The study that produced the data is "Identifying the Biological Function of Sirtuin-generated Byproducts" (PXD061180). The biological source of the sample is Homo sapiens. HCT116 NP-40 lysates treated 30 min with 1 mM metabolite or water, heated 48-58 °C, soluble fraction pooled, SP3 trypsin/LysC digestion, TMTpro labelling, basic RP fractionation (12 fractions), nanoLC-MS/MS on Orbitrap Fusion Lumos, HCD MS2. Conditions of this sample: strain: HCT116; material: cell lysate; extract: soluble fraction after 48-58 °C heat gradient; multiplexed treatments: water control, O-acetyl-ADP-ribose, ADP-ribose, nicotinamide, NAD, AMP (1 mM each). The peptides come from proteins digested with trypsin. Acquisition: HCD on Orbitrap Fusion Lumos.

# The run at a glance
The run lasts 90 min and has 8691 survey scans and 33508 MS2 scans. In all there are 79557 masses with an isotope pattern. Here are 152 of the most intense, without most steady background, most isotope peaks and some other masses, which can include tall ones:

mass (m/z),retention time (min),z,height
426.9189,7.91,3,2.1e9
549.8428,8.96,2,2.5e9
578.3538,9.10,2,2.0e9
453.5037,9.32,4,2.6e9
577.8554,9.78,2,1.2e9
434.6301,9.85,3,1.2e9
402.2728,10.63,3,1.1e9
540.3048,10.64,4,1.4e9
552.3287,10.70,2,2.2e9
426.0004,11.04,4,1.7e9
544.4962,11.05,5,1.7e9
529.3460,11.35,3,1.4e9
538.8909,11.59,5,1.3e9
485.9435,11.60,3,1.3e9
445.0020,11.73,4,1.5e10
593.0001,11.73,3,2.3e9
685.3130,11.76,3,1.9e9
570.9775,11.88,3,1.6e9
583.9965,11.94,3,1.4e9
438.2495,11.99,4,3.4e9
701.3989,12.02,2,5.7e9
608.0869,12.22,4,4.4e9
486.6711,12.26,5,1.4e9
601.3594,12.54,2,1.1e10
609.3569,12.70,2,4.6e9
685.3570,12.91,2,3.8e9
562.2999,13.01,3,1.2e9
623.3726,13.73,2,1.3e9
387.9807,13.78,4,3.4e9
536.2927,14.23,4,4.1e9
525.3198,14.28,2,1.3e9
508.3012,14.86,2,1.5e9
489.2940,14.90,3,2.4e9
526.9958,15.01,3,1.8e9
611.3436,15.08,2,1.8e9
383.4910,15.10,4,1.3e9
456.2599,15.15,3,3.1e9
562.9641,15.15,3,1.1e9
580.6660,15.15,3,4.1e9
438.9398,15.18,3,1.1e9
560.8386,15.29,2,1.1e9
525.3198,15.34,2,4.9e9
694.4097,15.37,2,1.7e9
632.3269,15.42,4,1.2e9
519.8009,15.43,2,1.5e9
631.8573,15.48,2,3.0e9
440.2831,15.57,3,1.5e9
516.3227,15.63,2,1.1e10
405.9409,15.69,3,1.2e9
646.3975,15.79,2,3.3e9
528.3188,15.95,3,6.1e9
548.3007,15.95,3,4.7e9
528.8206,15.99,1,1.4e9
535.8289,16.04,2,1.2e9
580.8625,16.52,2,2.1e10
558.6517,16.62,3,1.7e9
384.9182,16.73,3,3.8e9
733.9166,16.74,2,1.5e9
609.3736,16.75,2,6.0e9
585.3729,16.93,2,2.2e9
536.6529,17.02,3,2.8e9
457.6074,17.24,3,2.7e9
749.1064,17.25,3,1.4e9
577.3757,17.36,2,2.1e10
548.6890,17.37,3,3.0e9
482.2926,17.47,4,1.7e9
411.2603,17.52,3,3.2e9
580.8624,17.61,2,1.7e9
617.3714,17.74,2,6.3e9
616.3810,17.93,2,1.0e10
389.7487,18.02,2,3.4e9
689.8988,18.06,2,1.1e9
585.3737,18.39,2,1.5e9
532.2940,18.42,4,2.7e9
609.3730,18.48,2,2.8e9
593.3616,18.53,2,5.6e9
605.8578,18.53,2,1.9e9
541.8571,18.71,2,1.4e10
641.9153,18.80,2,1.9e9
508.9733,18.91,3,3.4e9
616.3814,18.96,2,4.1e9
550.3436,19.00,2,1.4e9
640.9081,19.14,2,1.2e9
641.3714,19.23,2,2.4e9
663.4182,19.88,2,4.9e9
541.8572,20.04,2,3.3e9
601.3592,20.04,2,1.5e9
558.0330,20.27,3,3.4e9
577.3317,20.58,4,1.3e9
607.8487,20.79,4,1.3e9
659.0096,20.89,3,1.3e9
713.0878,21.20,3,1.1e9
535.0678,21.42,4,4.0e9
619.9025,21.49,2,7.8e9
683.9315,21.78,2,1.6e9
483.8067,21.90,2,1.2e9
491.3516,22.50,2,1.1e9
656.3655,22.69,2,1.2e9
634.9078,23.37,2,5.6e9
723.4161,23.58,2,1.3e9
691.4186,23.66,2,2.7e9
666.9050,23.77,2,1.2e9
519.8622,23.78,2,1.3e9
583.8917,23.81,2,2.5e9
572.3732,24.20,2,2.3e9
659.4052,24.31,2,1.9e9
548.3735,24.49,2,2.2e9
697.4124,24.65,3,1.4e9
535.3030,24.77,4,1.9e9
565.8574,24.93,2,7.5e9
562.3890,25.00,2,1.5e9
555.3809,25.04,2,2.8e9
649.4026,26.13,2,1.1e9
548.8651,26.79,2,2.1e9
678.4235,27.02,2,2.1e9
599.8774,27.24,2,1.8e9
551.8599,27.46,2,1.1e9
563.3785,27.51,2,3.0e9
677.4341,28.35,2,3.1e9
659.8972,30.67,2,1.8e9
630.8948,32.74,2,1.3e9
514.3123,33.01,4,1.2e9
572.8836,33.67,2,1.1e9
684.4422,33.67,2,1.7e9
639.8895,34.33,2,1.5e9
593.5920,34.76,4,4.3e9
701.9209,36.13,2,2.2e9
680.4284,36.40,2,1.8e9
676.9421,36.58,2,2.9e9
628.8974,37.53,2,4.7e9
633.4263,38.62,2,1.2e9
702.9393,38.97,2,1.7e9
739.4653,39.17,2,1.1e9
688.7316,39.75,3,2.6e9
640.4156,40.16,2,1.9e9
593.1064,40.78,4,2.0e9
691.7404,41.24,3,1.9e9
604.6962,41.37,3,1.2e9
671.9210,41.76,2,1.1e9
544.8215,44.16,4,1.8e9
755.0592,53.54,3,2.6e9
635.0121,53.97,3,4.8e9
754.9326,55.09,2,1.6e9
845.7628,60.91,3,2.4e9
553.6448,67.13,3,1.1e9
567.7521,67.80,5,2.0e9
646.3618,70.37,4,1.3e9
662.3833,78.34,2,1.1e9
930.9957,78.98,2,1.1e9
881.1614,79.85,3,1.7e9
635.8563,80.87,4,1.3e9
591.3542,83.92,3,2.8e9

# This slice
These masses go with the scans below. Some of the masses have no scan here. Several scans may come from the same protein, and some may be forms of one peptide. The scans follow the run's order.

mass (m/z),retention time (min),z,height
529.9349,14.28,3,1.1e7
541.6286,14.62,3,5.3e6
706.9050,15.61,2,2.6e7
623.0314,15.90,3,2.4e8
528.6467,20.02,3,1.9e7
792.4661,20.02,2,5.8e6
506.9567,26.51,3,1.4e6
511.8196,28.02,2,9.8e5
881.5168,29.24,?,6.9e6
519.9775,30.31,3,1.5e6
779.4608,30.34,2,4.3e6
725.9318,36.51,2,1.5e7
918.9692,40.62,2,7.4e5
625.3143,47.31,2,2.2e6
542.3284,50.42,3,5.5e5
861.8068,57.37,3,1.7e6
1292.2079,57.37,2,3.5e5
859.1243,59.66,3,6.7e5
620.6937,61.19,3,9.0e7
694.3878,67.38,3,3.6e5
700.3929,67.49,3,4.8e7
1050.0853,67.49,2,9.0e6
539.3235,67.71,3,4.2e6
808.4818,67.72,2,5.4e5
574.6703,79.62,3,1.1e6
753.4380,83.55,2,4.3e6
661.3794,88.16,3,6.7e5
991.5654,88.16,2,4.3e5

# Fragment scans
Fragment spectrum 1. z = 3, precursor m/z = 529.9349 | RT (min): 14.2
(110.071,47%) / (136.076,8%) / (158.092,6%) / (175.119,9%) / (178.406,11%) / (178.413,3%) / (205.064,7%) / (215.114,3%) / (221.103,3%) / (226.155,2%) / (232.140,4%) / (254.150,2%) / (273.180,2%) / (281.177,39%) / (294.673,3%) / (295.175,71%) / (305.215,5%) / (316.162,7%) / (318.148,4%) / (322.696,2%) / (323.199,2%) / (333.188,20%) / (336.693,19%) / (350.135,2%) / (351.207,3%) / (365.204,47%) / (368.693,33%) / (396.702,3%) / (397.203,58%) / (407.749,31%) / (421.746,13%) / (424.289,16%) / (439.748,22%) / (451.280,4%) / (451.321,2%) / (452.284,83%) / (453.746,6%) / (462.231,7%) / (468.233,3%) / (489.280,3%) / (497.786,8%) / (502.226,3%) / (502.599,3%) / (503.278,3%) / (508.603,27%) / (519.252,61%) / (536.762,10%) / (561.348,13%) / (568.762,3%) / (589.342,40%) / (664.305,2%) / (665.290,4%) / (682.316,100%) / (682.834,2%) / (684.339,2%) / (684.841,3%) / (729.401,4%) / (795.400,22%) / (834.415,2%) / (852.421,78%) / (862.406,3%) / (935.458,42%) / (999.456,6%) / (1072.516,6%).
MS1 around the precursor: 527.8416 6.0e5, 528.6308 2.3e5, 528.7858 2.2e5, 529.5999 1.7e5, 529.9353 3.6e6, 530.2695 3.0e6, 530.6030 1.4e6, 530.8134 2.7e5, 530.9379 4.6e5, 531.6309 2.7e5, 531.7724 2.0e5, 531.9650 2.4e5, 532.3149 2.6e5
Potential peptides:
* [+304.2071]-FHM[+15.9949]GLYGETGR [confident, 99%]
Protein: Testis-expressed protein 264 (TEX264, Q9Y6I9)
Ions assigned:
- y6, 682.316
- b1, 452.284
- y8, 852.421
- b2++, 295.175
- y5, 519.252
- b4++, 397.203
- imm H, 110.071
- y9-CH4SO, 935.458
- b2, 589.342
- b3++, 368.693
- parent-CH4SO+++, 508.603
- y7, 795.400
- y3, 333.188
- a1, 424.289
- a2, 561.348
- y10-CH4SO++, 536.762
- y1, 175.119
- imm Y, 136.076
- y3-NH3, 316.162
- y4, 462.231
- internal M[+15.9949]G, 205.064
- y9, 999.456
- b5++, 453.746
- y10-CH4SO, 1072.516
- y1-NH3, 158.092
- whole tag, 305.215
- y6-NH3, 665.290
- internal M[+15.9949]GL, 318.148
- b4-CH4SO, 729.401
- y2, 232.140
- y5-NH3, 502.226
- y10++, 568.762
- y2-NH3, 215.114
- y6-H2O, 664.305
- internal YGE, 350.135
- y8-H2O, 834.415

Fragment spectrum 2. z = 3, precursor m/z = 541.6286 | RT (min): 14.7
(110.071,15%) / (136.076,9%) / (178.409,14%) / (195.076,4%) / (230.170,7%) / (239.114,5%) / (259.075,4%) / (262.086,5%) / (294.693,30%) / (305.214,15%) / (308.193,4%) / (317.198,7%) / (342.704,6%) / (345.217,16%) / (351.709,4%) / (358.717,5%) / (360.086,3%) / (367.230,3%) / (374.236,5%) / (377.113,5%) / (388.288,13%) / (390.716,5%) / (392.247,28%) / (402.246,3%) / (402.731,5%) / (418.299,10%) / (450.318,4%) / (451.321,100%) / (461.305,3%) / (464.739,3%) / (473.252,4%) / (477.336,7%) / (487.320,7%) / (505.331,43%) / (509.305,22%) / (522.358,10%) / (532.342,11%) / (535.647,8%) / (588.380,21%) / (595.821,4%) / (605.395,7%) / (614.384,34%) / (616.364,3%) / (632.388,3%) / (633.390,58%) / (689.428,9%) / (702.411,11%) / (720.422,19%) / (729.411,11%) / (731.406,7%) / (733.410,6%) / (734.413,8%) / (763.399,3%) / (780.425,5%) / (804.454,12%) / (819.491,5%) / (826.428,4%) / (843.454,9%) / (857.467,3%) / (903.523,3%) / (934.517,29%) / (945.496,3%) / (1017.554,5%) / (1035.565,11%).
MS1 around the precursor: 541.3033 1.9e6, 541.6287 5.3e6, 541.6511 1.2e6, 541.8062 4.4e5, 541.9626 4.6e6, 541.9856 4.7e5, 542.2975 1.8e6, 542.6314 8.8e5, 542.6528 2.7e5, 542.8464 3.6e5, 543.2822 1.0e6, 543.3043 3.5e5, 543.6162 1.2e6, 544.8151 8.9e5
Potential peptides:
* [+304.2071]-SLQM[+15.9949]NDYK[+304.2071] [confident, 99%]
Protein: Mediator of RNA polymerase II transcription subunit 23 (MED23, Q9ULK4)
Ions assigned:
- y1, 451.321
- b3, 633.390
- b2, 505.331
- y2, 614.384
- b1, 392.247
- whole tag, 305.214
- y3, 729.411
- imm Y, 136.076
- y4, 843.454
- a2, 477.336
- a3, 605.395
- b2-H2O, 487.320
- internal M[+15.9949]ND, 377.113
- b4, 780.425
- internal M[+15.9949]N, 262.086
- y4-NH3, 826.428
- b4-NH3, 763.399
- b3-NH3, 616.364
- b6-CH4SO, 945.496

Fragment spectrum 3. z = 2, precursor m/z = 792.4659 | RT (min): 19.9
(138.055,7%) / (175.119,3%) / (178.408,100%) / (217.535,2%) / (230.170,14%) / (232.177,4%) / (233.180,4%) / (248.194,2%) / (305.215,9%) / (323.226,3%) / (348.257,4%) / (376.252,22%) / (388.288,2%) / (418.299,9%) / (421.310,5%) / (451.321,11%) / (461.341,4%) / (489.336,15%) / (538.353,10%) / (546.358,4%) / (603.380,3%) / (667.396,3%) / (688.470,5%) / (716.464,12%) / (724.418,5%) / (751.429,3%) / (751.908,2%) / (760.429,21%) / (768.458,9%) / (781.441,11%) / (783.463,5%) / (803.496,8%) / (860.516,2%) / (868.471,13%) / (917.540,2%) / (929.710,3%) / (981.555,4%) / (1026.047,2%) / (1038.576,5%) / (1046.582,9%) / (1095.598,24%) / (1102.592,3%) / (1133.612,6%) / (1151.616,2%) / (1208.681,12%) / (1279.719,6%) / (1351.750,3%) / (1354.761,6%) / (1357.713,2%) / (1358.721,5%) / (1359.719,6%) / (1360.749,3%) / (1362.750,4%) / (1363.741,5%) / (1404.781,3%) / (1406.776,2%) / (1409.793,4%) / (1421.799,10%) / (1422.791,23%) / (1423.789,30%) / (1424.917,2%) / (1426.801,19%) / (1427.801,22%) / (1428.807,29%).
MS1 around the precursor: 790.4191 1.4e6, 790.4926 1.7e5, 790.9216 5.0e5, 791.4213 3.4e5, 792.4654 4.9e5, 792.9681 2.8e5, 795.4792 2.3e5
Potential peptides:
* [+304.2071]-AIGGLSGGESK[+304.2071] [confident, 99%]
Protein: Queuine tRNA-ribosyltransferase catalytic subunit 1 (QTRT1, Q9BXR0)
Ions assigned:
- y9, 1095.598
- b1, 376.252
- b2, 489.336
- y6, 868.471
- y10, 1208.681
- b5, 716.464
- y1, 451.321
- y5, 781.441
- y2, 538.353
- b9, 1046.582
- whole tag, 305.215
- b6, 803.496
- b10, 1133.612
- y8, 1038.576
- parent-H2O++, 783.463
- a5, 688.470
- y4, 724.418
- b3, 546.358
- y7, 981.555
- a2, 461.341
- a1, 348.257
- y3, 667.396
- b4, 603.380
- b7, 860.516
- b8, 917.540

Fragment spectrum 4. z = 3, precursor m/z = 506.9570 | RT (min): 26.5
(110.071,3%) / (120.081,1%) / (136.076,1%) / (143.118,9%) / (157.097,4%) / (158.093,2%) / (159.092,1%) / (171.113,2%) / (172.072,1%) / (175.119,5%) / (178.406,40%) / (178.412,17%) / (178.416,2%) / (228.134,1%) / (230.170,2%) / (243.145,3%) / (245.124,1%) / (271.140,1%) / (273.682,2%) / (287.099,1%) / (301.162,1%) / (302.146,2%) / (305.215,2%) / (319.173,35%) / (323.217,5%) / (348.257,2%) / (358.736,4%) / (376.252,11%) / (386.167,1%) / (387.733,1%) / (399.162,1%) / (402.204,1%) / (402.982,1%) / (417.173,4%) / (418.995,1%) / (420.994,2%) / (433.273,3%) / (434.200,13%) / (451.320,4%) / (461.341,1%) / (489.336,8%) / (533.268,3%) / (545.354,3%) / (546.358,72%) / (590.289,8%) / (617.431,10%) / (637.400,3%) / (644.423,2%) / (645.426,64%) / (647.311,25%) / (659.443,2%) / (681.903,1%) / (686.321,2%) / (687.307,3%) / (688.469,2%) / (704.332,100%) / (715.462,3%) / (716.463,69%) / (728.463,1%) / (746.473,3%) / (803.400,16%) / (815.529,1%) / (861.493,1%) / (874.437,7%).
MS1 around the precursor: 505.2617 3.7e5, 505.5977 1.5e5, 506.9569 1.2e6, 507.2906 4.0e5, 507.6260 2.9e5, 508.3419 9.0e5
Potential peptides:
* [+304.2071]-ALGVAVGGGVDGSR [confident, 99%]
Protein: Syntaxin-18 (STX18, Q9P2W9)
Ions assigned:
- y8, 704.332
- b3, 546.358
- b5, 716.463
- b4, 645.426
- y3, 319.173
- y7, 647.311
- y9, 803.400
- y4, 434.200
- b1, 376.252
- a4, 617.431
- internal LG-CO, 143.118
- y6, 590.289
- b2, 489.336
- y10, 874.437
- y1, 175.119
- y4-NH3, 417.173
- internal GV, 157.097
- y8-NH3, 687.307
- y5, 533.268
- whole tag, 305.215
- internal LG, 171.113
- y8-H2O, 686.321
- a1, 348.257
- y1-NH3, 158.093
- y3-NH3, 302.146
- a5, 688.469
- internal VGGG, 271.140
- y2-NH3, 245.124
- y9++, 402.204
- b6, 815.529
- a2, 461.341
- internal GVA, 228.134
- y3-H2O, 301.162
- internal GGG, 172.072

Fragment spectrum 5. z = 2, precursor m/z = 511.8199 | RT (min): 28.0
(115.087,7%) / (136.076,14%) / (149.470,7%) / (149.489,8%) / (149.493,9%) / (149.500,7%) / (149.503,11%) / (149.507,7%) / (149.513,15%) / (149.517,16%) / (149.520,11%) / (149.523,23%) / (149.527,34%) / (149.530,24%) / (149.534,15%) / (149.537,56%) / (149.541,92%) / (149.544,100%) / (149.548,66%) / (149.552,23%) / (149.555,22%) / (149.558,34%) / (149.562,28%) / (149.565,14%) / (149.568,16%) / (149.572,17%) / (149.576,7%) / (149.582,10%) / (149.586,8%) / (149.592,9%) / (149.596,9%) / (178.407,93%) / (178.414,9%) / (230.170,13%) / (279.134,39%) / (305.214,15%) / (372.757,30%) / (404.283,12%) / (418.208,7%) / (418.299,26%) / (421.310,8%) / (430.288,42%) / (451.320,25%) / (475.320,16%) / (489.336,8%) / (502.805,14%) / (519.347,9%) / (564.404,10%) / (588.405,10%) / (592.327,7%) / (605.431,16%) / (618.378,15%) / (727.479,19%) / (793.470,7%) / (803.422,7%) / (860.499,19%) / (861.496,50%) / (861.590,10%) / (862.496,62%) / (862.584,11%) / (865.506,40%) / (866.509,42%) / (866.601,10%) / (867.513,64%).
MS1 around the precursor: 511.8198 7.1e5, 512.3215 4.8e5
Potential peptides: no reliable match

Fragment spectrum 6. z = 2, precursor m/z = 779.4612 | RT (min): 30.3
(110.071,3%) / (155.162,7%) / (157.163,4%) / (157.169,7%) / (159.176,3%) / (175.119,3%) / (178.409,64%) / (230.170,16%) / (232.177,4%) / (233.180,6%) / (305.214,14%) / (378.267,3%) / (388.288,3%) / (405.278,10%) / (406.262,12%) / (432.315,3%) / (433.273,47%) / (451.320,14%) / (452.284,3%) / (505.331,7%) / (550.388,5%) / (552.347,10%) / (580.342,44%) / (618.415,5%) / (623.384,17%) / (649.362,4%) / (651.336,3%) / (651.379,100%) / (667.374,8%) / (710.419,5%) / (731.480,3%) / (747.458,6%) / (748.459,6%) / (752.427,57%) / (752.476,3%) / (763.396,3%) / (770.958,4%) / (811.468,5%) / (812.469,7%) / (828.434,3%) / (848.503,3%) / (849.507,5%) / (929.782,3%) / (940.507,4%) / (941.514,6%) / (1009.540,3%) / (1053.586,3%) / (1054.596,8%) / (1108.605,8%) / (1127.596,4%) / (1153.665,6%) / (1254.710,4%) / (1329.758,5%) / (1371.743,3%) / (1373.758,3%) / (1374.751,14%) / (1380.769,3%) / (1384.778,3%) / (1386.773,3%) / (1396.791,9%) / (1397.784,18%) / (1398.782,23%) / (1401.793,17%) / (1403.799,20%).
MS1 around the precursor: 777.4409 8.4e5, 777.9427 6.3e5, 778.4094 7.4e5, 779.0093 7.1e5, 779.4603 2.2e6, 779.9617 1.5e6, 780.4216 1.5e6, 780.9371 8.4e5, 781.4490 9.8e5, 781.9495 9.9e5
Potential peptides:
* [+304.2071]-TVLETC[+57.0215]VK[+304.2071] [probable, 90%]
Protein: TOM1-like protein 2 (TOM1L2, Q6ZVM7) (or a close relative)
Ions assigned:
- whole tag, 305.214
- y1, 451.320
- b1, 406.262
- b2, 505.331
- b4, 747.458
- y3, 710.419
- b3, 618.415
- y4, 811.468
- y2, 550.388
- y5, 940.507
- a1, 378.267
- b5, 848.503
- y6, 1053.586

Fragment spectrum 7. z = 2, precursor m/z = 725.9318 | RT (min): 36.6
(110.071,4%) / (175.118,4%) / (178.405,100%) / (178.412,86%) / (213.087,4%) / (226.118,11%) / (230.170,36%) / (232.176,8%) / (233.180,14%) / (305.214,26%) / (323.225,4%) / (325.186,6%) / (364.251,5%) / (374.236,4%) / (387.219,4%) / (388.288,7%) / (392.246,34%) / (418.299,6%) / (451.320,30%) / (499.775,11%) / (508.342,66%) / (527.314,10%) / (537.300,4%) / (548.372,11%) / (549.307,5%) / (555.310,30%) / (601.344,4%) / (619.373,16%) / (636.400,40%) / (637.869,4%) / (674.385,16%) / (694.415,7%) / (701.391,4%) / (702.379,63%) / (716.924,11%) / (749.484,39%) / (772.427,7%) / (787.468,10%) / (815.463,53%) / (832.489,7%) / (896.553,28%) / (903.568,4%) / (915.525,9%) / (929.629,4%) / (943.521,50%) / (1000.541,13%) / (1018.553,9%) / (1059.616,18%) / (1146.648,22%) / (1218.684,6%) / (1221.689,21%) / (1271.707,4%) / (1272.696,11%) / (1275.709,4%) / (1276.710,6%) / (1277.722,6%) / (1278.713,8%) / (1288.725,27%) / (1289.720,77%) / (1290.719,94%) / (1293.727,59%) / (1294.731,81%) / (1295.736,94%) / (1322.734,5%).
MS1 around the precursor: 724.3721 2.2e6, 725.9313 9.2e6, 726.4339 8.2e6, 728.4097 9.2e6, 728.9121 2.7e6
Potential peptides:
* [+304.2071]-SYFLQGK[+304.2071] [confident, 99%]
Protein: Coatomer subunit beta' (COPB2, P35606)
Ions assigned:
- y2, 508.342
- b3, 702.379
- b4, 815.463
- b5, 943.521
- y3, 636.400
- y4, 749.484
- b1, 392.246
- b2, 555.310
- y1, 451.320
- y5, 896.553
- whole tag, 305.214
- y6, 1059.616
- y3-NH3, 619.373
- a3, 674.385
- b6, 1000.541
- parent-H2O++, 716.924
- a2, 527.314
- a4, 787.468
- a5, 915.525
- a1, 364.251
- b2-H2O, 537.300

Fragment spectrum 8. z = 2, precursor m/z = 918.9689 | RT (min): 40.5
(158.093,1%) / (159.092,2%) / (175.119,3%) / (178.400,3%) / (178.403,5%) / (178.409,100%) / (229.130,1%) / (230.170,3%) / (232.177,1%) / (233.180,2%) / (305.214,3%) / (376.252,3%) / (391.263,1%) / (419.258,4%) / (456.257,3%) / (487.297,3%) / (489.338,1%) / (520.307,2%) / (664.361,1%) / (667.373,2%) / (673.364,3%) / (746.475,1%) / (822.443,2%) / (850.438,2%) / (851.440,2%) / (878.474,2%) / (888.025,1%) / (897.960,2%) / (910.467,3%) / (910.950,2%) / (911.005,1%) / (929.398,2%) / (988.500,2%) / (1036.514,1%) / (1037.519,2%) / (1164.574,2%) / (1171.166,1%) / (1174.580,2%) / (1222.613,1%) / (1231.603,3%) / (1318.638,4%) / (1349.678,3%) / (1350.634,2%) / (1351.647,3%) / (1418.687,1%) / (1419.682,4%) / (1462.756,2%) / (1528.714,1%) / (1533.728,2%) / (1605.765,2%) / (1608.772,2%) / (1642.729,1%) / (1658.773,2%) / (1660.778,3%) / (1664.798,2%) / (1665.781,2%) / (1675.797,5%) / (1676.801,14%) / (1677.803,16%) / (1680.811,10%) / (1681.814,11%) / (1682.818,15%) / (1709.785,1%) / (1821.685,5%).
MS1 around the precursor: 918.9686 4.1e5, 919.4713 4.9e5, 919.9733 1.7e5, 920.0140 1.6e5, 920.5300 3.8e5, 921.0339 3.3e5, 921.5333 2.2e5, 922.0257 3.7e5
Potential peptides:
* [+304.2071]-NTSGWWQGELQAR [probable, 90%]
Protein: Intersectin-2 (ITSN2, Q9NZM3)
Ions assigned:
- b1, 419.258
- y1, 175.119
- whole tag, 305.214
- parent-NH3++, 910.467
- y6, 673.364
- b9 isotope, 1351.647
- y4, 487.297
- imm W, 159.092
- b2, 520.307
- a5, 822.443
- b6 isotope, 1037.519
- b9, 1350.634
- b5 isotope, 851.440
- b7, 1164.574
- b5, 850.438
- y12, 1418.687
- b4, 664.361
- b6, 1036.514
- a1, 391.263
- y2-NH3, 229.130
- y1-NH3, 158.093

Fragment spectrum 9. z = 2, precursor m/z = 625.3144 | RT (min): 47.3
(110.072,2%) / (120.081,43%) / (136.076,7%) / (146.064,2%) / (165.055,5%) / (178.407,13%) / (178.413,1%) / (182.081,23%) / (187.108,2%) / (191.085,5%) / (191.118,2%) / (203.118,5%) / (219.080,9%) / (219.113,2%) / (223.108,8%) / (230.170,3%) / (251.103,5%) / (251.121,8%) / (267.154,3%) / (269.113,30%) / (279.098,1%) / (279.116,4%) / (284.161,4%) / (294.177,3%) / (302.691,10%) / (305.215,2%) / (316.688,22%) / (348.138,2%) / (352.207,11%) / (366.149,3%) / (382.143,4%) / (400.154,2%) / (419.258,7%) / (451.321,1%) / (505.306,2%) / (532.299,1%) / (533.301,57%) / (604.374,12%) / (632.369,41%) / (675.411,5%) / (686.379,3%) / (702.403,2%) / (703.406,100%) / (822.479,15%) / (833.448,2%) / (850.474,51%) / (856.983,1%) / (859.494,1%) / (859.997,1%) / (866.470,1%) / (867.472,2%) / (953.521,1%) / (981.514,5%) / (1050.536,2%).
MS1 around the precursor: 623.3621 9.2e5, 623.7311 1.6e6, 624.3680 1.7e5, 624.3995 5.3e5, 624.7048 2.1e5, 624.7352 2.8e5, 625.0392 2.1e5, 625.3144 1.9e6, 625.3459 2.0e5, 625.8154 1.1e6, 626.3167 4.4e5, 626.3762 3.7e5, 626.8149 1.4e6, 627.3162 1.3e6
Potential peptides:
* [+304.2071]-NNVAFMSY [confident, 99%]
Protein: Coatomer subunit beta' (COPB2, P35606)
Ions assigned:
- b4, 703.406
- b2, 533.301
- b5, 850.474
- imm F, 120.081
- b3, 632.369
- y2, 269.113
- y1, 182.081
- a5, 822.479
- a3, 604.374
- internal MS, 219.080
- internal FM-CO, 251.121
- b1, 419.258
- imm Y, 136.076
- internal MS-CO, 191.085
- y2-H2O, 251.103
- a4, 675.411
- b6, 981.514
- internal FM, 279.116
- y3-H2O, 382.143
- b4-NH3, 686.379
- internal FMS, 366.149
- internal AF-CO, 191.118
- b5-NH3, 833.448
- a2, 505.306
- whole tag, 305.215
- y3, 400.154
- internal AF, 219.113
- internal FMS-H2O, 348.138
- b7-H2O, 1050.536
- a6, 953.521

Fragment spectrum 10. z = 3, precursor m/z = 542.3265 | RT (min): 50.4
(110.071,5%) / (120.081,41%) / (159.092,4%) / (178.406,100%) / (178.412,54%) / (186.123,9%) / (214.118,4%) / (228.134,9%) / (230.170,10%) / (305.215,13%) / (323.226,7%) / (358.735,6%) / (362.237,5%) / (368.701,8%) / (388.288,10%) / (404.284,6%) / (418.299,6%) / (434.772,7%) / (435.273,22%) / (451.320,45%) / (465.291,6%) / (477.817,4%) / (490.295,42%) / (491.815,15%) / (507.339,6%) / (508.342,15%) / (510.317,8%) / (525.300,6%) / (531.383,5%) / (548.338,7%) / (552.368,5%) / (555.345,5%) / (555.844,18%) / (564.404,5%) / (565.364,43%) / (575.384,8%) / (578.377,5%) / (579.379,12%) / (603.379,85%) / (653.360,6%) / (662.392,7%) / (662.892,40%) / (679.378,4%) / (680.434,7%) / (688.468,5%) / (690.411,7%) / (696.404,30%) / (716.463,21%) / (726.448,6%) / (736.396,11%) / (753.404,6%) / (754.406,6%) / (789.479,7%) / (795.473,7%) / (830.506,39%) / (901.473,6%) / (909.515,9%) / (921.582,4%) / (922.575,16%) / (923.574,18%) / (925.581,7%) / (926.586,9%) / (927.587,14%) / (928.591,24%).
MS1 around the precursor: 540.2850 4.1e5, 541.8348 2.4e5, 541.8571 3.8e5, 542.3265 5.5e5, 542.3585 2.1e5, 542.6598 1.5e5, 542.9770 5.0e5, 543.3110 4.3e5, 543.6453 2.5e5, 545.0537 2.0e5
Potential peptides:
* [+304.2071]-GQLINVMNK[+304.2071] [confident, 99%]
Protein: Intersectin-2 (ITSN2, Q9NZM3)
Ions assigned:
- b3, 603.379
- y1, 451.320
- y2, 565.364
- b2, 490.295
- b5, 830.506
- y3, 696.404
- b4, 716.463
- whole tag, 305.215
- y5, 909.515
- a3, 575.384
- y4, 795.473
- y2-NH3, 548.338
- a4, 688.468
- b1, 362.237
- y3-NH3, 679.378

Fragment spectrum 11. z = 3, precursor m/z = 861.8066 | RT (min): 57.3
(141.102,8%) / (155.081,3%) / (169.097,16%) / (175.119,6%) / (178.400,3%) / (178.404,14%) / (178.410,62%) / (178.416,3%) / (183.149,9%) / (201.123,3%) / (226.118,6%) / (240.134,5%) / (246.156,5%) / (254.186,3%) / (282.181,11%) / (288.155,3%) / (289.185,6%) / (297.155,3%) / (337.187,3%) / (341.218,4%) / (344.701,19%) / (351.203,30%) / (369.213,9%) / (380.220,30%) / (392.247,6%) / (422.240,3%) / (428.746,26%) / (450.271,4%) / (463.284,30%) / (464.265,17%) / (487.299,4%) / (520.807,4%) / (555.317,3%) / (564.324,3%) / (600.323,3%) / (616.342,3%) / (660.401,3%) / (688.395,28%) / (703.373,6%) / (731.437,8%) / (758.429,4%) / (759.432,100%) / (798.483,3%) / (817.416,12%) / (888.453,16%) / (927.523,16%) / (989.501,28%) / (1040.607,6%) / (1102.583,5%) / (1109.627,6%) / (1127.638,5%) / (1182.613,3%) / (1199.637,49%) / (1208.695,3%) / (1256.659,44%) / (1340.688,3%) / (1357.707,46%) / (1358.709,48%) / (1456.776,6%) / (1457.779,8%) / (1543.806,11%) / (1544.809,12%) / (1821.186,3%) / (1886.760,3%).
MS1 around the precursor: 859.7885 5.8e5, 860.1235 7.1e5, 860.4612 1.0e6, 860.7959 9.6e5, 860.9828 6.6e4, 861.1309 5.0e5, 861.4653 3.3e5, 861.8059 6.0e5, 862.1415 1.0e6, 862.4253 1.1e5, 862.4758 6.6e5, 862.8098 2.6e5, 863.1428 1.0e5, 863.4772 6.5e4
Potential peptides:
* [+304.2071]-SAPQAPALSVTGPITANSEQIAR [confident, 99%]
Protein: TOM1-like protein 2 (TOM1L2, Q6ZVM7)
Ions assigned:
- b5, 759.432
- y11, 1199.637
- y13 isotope, 1358.709
- y13, 1357.707
- y12, 1256.659
- b2, 463.284
- y9, 989.501
- b4, 688.395
- b7, 927.523
- internal AP, 169.097
- y8, 888.453
- y7, 817.416
- y15 isotope, 1544.809
- internal PAL, 282.181
- y15, 1543.806
- internal PALS, 369.213
- internal AP-CO, 141.102
- y14 isotope, 1457.779
- a5, 731.437
- b9-H2O, 1109.627
- y6, 703.373
- b8, 1040.607
- internal PQ, 226.118
- b1, 392.247
- y14, 1456.776
- y1, 175.119
- b9, 1127.638
- y10, 1102.583
- internal APA, 240.134
- y2, 246.156
- y4, 487.299
- y13-NH3, 1340.688
- y11++, 600.323
- internal LS, 201.123
- a4, 660.401
- b10-H2O, 1208.695
- internal APQ, 297.155
- internal GP, 155.081
- y5, 616.342
- internal SVT, 288.155
- y11-NH3, 1182.613

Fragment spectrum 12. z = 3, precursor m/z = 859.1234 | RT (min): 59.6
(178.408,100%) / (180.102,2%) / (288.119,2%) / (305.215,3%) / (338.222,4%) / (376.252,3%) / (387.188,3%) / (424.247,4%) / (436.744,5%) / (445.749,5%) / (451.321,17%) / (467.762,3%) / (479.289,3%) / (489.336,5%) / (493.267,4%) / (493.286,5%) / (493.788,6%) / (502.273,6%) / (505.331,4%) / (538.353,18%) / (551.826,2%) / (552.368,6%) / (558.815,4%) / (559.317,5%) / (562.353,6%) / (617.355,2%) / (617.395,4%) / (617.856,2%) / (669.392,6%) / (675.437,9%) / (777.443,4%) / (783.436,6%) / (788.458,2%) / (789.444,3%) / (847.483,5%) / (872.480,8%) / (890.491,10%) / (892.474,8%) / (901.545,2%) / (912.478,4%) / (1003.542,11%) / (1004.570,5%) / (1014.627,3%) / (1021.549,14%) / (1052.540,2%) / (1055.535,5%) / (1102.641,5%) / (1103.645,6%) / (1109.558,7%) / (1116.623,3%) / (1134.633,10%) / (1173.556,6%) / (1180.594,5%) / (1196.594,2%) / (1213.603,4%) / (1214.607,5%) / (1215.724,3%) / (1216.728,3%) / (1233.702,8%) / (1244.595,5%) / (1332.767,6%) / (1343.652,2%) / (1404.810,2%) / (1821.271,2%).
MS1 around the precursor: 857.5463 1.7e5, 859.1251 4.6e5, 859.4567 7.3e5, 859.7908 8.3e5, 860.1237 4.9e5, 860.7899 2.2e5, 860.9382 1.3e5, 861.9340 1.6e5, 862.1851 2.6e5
Potential peptides:
* [+304.2071]-AIQDGTIVLM[+15.9949]GTYDD[-18.0106]GATK[+304.2071] [likely, 80%]
* [+304.2071]-AIQDGTIVLM[+15.9949]GTYD[-18.0106]DGATK[+304.2071] [unlikely, 5%]
* something else [unlikely, 15%]
Protein: Protein FAM3C (FAM3C, Q92520)
Ions assigned for the first candidate:
- y1, 451.321
- b6, 890.491
- y6, 892.474
- b6-H2O, 872.480
- y2, 552.368
- b8 isotope, 1103.645
- y7, 1055.535
- b8, 1102.641
- y9 isotope, 1214.607
- b2, 489.336
- b3, 617.395
- y9, 1213.603
- y5, 777.443
- b1, 376.252
- whole tag, 305.215
- b5, 789.444
- b9 isotope, 1216.728
- b9, 1215.724
- internal DGTI, 387.188

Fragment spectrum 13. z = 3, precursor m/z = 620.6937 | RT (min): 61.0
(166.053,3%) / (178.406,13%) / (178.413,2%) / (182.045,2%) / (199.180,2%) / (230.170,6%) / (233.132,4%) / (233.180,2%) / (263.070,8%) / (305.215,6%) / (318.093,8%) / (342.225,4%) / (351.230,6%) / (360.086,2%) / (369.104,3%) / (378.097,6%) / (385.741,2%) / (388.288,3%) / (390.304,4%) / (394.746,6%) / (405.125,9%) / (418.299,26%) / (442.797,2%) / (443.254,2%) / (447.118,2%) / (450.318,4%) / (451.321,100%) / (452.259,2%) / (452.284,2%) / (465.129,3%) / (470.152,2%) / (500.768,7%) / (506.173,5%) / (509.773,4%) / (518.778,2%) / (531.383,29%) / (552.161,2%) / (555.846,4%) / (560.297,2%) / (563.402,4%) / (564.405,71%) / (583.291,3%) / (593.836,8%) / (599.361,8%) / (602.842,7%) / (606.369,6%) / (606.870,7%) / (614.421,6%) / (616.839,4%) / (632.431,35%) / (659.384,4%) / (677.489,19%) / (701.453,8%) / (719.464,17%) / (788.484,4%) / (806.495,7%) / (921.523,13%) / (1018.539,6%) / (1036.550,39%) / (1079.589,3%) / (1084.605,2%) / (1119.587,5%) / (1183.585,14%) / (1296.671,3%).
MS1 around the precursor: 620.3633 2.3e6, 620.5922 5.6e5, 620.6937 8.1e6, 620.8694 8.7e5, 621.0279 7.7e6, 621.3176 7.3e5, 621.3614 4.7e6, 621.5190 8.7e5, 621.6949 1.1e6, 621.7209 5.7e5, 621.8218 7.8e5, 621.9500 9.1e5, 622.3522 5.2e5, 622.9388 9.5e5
Potential peptides:
* [+304.2071]-ILTSSDDM[+15.9949]LIK[+304.2071] [confident, 99%]
Protein: Coatomer subunit beta' (COPB2, P35606)
Ions assigned:
- y1, 451.321
- y2, 564.405
- b7, 1036.550
- b3, 632.431
- b2, 531.383
- b1, 418.299
- y3, 677.489
- b4, 719.464
- b8, 1183.585
- b6, 921.523
- internal SSDD, 405.125
- internal DM[+15.9949], 263.070
- parent-CH4SO+++, 599.361
- b4-H2O, 701.453
- internal SDD, 318.093
- b5, 806.495
- internal DDM[+15.9949], 378.097
- whole tag, 305.215
- b7-H2O, 1018.539
- b3-H2O, 614.421
- b8-CH4SO, 1119.587
- a1, 390.304
- b5-H2O, 788.484
- internal SDDM[+15.9949], 465.129
- b9, 1296.671

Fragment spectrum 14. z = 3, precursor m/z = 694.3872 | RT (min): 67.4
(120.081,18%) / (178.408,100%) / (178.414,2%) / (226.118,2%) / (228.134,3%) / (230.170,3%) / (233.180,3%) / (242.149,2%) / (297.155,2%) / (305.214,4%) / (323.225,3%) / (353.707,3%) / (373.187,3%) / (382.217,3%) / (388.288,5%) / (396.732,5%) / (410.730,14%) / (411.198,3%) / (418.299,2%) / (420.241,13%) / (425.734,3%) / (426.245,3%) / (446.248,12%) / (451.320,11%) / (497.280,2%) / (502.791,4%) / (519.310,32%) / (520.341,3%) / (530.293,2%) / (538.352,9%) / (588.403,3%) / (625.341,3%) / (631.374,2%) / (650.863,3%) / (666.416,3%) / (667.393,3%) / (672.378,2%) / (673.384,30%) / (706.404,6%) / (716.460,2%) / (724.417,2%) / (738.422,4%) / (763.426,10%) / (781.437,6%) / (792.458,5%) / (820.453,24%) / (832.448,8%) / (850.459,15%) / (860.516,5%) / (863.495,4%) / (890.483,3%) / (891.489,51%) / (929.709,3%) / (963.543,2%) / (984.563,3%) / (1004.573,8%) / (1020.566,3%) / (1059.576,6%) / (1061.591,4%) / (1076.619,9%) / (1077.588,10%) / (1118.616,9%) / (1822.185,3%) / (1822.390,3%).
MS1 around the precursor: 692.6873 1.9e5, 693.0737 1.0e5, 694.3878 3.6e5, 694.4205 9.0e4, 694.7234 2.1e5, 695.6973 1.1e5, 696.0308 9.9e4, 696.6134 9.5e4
Compared with scan 3, this peptide measures about 497.22 Da heavier. Shared peaks include that scan's y1, y2, y3, y4 and y5.
Potential peptides:
* [+304.2071]-DVPGFAIGGLS[-18.0106]GGESK[+304.2071] [likely, 80%]
* [+304.2071]-DVPGFAIGGLSGGE[-18.0106]SK[+304.2071] [unlikely, 10%]
Protein: Queuine tRNA-ribosyltransferase catalytic subunit 1 (QTRT1, Q9BXR0)
Ions assigned for the first candidate:
- b6, 891.489
- b2, 519.310
- b4, 673.384
- b5, 820.453
- imm F, 120.081
- y6, 850.459
- b1, 420.241
- y1, 451.320
- y9, 1077.588
- y5-H2O, 763.426
- b9, 1118.616
- y2, 538.352
- y6-H2O, 832.448
- b7, 1004.573
- y5, 781.437
- y9-H2O, 1059.576
- y4-H2O, 706.404
- a5, 792.458
- a6, 863.495
- whole tag, 305.214
- b8, 1061.591
- y8, 1020.566
- y4-H2O++, 353.707
- internal IGG, 228.134
- y3, 667.393
- internal PGFA, 373.187
- y2-H2O, 520.341
- y6++, 425.734
- y5-H2O++, 382.217
- y7, 963.543
- y4, 724.417
- internal GGLS[-18.0106], 297.155
- y9-H2O++, 530.293
- internal AIG, 242.149

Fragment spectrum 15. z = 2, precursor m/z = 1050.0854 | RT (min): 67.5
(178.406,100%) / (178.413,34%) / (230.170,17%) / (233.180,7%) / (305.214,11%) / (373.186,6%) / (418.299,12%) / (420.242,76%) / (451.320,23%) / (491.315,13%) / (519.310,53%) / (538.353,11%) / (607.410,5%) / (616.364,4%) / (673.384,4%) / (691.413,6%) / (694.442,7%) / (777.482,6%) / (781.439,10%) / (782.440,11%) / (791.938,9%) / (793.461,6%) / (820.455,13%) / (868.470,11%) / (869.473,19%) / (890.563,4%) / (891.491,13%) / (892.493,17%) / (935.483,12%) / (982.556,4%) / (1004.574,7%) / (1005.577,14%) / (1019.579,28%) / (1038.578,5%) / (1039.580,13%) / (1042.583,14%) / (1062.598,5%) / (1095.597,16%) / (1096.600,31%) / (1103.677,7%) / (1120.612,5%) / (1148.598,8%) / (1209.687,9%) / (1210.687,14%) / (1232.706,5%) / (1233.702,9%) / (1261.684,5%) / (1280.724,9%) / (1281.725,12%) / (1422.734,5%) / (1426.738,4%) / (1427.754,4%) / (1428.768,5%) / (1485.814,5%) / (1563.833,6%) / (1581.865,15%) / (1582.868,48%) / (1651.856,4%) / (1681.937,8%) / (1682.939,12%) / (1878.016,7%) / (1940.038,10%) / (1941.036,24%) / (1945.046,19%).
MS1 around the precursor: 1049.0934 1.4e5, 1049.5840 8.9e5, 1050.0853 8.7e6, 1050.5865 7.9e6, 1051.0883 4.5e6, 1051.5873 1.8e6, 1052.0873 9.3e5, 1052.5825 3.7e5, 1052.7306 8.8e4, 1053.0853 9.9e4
Relative to scan 3, the neutral mass is about 515.24 Da heavier. Recurring here: scan 3's y1, y2, y5, y6, y8 and y9. Moved by the same mass: that scan's b1 to 891.491 (b6 here), b2 to 1004.574 (b7 here).
Potential peptides:
* [+304.2071]-DVPGFAIGGLSGGESK[+304.2071] [confident, 99%]
Protein: Queuine tRNA-ribosyltransferase catalytic subunit 1 (QTRT1, Q9BXR0)
Ions assigned:
- b1, 420.242
- b2, 519.310
- y1, 451.320
- y9, 1095.597
- a2, 491.315
- b5, 820.455
- b6, 891.491
- whole tag, 305.214
- y2, 538.353
- y6, 868.470
- y5, 781.439
- b7, 1004.574
- y14-NH3, 1563.833
- internal PGFA, 373.186
- y8, 1038.578
- b3, 616.364
- b4, 673.384

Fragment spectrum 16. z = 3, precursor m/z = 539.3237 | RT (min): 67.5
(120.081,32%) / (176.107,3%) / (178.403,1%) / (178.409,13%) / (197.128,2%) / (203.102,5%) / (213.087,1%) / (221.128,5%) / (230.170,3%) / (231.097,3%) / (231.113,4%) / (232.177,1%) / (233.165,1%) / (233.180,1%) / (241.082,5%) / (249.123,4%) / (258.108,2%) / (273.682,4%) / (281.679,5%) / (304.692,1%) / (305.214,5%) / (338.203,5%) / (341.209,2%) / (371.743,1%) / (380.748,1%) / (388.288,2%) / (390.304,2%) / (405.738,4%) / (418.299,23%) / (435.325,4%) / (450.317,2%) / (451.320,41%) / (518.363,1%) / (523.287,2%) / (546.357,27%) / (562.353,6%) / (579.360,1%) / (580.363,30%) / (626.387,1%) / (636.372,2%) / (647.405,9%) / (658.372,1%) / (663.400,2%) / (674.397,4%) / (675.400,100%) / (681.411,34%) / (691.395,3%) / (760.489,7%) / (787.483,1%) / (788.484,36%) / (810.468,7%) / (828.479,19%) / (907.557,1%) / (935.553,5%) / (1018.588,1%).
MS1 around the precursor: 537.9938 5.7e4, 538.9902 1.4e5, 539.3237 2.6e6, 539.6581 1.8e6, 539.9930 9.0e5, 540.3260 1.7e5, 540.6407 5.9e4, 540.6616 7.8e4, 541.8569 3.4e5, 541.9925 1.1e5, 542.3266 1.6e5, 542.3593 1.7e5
Potential peptides:
* [+304.2071]-LQEIFTEK[+304.2071] [confident, 99%]
Protein: Syntaxin-18 (STX18, Q9P2W9)
Ions assigned:
- b3, 675.400
- y1, 451.320
- b4, 788.484
- y3, 681.411
- imm F, 120.081
- y2, 580.363
- b2, 546.357
- b1, 418.299
- y4, 828.479
- a3, 647.405
- y4-H2O, 810.468
- a4, 760.489
- y2-H2O, 562.353
- whole tag, 305.214
- b5, 935.553
- internal FT-CO, 221.128
- internal TE-CO, 203.102
- y2-H2O++, 281.679
- y4-H2O++, 405.738
- internal FT, 249.123
- internal FT-H2O, 231.113
- internal TE, 231.097
- a1, 390.304
- y3-H2O, 663.400
- y3++, 341.209
- internal QE, 258.108
- b3-NH3, 658.372
- b6-H2O, 1018.588
- a5, 907.557
- internal TE-H2O, 213.087
- a2, 518.363

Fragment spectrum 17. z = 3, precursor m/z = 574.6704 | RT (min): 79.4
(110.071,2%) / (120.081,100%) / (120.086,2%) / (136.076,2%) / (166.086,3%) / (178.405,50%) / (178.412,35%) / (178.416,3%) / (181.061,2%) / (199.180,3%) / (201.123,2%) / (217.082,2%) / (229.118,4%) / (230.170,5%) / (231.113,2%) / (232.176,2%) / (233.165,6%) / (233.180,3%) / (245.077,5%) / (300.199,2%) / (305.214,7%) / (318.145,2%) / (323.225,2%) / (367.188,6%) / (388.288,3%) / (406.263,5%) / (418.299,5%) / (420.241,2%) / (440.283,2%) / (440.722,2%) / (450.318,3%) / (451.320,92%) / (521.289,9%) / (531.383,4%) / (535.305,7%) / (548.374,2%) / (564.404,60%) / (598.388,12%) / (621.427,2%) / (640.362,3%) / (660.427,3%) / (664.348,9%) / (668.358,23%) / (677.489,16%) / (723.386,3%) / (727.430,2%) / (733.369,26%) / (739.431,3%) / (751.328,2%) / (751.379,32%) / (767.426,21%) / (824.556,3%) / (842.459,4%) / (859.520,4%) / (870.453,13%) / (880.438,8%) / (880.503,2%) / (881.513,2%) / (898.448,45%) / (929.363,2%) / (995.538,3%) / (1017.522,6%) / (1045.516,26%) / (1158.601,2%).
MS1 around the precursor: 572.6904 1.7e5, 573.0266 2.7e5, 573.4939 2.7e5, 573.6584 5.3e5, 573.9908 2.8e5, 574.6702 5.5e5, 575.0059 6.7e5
Potential peptides:
* [+304.2071]-TEESFFILK[+304.2071] [confident, 99%]
Protein: Coatomer subunit beta' (COPB2, P35606)
Ions assigned:
- imm F, 120.081
- y1, 451.320
- y2, 564.404
- b5, 898.448
- b4, 751.379
- b4-H2O, 733.369
- b6, 1045.516
- y3, 677.489
- a5, 870.453
- b3, 664.348
- b5-H2O, 880.438
- b2, 535.305
- whole tag, 305.214
- a6, 1017.522
- b1, 406.263
- a4, 723.386
- y4, 824.556
- internal ES, 217.082
- b7, 1158.601

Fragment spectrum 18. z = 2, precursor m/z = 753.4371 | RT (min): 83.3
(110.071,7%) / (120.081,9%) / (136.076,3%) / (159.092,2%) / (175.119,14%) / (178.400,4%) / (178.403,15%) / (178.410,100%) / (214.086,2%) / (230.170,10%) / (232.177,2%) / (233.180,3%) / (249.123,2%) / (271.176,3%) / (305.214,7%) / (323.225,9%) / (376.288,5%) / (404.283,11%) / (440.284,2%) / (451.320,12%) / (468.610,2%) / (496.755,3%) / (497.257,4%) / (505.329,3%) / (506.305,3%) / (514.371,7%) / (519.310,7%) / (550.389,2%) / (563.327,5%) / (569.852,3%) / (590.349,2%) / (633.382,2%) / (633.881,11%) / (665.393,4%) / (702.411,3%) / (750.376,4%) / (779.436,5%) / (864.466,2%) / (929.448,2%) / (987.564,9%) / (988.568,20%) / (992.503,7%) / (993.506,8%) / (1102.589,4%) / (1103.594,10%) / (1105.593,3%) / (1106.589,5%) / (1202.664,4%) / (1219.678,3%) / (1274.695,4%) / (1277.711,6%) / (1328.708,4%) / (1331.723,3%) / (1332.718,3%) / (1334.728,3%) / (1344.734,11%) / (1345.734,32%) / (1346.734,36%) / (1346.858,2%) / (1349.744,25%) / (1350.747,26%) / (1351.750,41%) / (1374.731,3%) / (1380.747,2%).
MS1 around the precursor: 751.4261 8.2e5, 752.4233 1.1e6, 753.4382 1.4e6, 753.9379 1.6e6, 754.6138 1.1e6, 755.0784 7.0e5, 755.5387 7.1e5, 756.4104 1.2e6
Potential peptides:
* [+304.2071]-VDAC[+57.0215]LELLIR [probable, 90%]
Protein: Coatomer subunit beta' (COPB2, P35606)
Ions assigned:
- y1, 175.119
- b1, 404.283
- y8, 987.564
- b6 isotope, 993.506
- b2, 519.310
- b6, 992.503
- y4, 514.371
- whole tag, 305.214
- a1, 376.288
- b4, 750.376
- y9, 1102.589
- y2-NH3, 271.176
- b7, 1105.593
- b3, 590.349

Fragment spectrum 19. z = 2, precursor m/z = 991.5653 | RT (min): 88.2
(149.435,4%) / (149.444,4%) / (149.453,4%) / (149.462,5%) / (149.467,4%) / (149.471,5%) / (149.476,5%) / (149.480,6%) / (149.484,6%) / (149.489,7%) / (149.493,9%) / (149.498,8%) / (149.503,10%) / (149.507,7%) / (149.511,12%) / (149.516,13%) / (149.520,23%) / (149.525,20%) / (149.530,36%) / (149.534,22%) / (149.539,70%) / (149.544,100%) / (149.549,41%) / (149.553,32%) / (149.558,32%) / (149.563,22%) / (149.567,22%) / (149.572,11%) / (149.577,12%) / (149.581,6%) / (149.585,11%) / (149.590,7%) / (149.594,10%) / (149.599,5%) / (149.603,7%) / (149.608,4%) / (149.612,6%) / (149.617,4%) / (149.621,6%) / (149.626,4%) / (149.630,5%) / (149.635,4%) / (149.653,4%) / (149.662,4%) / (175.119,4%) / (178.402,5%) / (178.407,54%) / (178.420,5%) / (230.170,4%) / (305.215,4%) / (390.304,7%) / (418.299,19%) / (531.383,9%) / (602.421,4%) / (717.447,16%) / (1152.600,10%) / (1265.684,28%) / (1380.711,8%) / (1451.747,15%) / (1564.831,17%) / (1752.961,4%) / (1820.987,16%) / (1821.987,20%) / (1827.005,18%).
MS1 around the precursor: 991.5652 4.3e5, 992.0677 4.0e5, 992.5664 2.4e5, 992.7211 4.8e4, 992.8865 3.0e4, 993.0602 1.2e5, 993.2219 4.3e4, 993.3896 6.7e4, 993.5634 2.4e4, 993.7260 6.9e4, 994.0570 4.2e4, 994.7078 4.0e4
Potential peptides:
* [+304.2071]-LIADLGSTSITNLGFR [probable, 90%]
Protein: Protein FAM3C (FAM3C, Q92520)
Ions assigned:
- y12, 1265.684
- b1, 418.299
- y15, 1564.831
- b4, 717.447
- y14, 1451.747
- y11, 1152.600
- b2, 531.383
- y13, 1380.711
- a1, 390.304
- y1, 175.119
- b3, 602.421
- whole tag, 305.215

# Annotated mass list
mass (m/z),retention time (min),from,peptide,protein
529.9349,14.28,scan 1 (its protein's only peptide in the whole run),[+304.2071]-FHM[+15.9949]GLYGETGR,TEX264 (rests on one peptide)
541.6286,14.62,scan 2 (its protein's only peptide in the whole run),[+304.2071]-SLQM[+15.9949]NDYK[+304.2071],MED23 (rests on one peptide)
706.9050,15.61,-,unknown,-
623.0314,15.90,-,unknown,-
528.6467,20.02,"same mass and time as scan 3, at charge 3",[+304.2071]-AIGGLSGGESK[+304.2071],QTRT1
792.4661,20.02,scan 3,[+304.2071]-AIGGLSGGESK[+304.2071],QTRT1
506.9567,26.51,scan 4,[+304.2071]-ALGVAVGGGVDGSR,STX18
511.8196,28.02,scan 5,unknown,-
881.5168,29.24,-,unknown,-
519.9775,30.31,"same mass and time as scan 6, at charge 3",[+304.2071]-TVLETC[+57.0215]VK[+304.2071],TOM1L2 (or a close relative)
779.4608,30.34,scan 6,[+304.2071]-TVLETC[+57.0215]VK[+304.2071],TOM1L2 (or a close relative)
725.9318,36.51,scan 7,[+304.2071]-SYFLQGK[+304.2071],COPB2
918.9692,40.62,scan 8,[+304.2071]-NTSGWWQGELQAR,ITSN2
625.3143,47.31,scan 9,[+304.2071]-NNVAFMSY,COPB2
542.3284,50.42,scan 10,[+304.2071]-GQLINVMNK[+304.2071],ITSN2
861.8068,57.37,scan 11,[+304.2071]-SAPQAPALSVTGPITANSEQIAR,TOM1L2
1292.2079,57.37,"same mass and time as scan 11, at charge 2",[+304.2071]-SAPQAPALSVTGPITANSEQIAR,TOM1L2
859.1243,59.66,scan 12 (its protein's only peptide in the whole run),[+304.2071]-AIQDGTIVLM[+15.9949]GTYDD[-18.0106]GATK[+304.2071] (site uncertain),FAM3C (rests on one peptide)
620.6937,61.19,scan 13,[+304.2071]-ILTSSDDM[+15.9949]LIK[+304.2071],COPB2
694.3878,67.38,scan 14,[+304.2071]-DVPGFAIGGLS[-18.0106]GGESK[+304.2071] (site uncertain),QTRT1
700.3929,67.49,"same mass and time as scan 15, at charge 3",[+304.2071]-DVPGFAIGGLSGGESK[+304.2071],QTRT1
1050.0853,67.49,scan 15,[+304.2071]-DVPGFAIGGLSGGESK[+304.2071],QTRT1
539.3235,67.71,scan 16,[+304.2071]-LQEIFTEK[+304.2071],STX18
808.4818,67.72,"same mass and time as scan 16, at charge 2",[+304.2071]-LQEIFTEK[+304.2071],STX18
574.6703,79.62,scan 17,[+304.2071]-TEESFFILK[+304.2071],COPB2
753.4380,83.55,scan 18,[+304.2071]-VDAC[+57.0215]LELLIR,COPB2
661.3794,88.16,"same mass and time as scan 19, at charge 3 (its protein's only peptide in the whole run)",[+304.2071]-LIADLGSTSITNLGFR,FAM3C (rests on one peptide)
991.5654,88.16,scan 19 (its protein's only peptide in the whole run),[+304.2071]-LIADLGSTSITNLGFR,FAM3C (rests on one peptide)

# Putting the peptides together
- Scans 3, 14 and 15: 2 peptides of Queuine tRNA-ribosyltransferase catalytic subunit 1 (QTRT1, Q9BXR0). These scans cover residues 221-236 of its 403 residues.
- Scans 4 and 16: 2 peptides of Syntaxin-18 (STX18, Q9P2W9). These scans cover residues 22-35 and 266-273 of its 335 residues.
- Scans 6 and 11: 2 peptides of TOM1-like protein 2 (TOM1L2, Q6ZVM7). These scans cover residues 72-79 and 201-223 of its 507 residues. 1 of the peptides could also come from a close relative.
- Scans 7, 9, 13, 17 and 18: 5 peptides of Coatomer subunit beta' (COPB2, P35606). These scans cover residues 114-124, 481-489 and 725-747 of its 906 residues.
- Scans 8 and 10: 2 peptides of Intersectin-2 (ITSN2, Q9NZM3). These scans cover residues 1086-1098 and 1151-1159 of its 1697 residues.
- Scans 12 and 19: 2 peptides of Protein FAM3C (FAM3C, Q92520). These scans cover residues 138-156 and 164-179 of its 227 residues.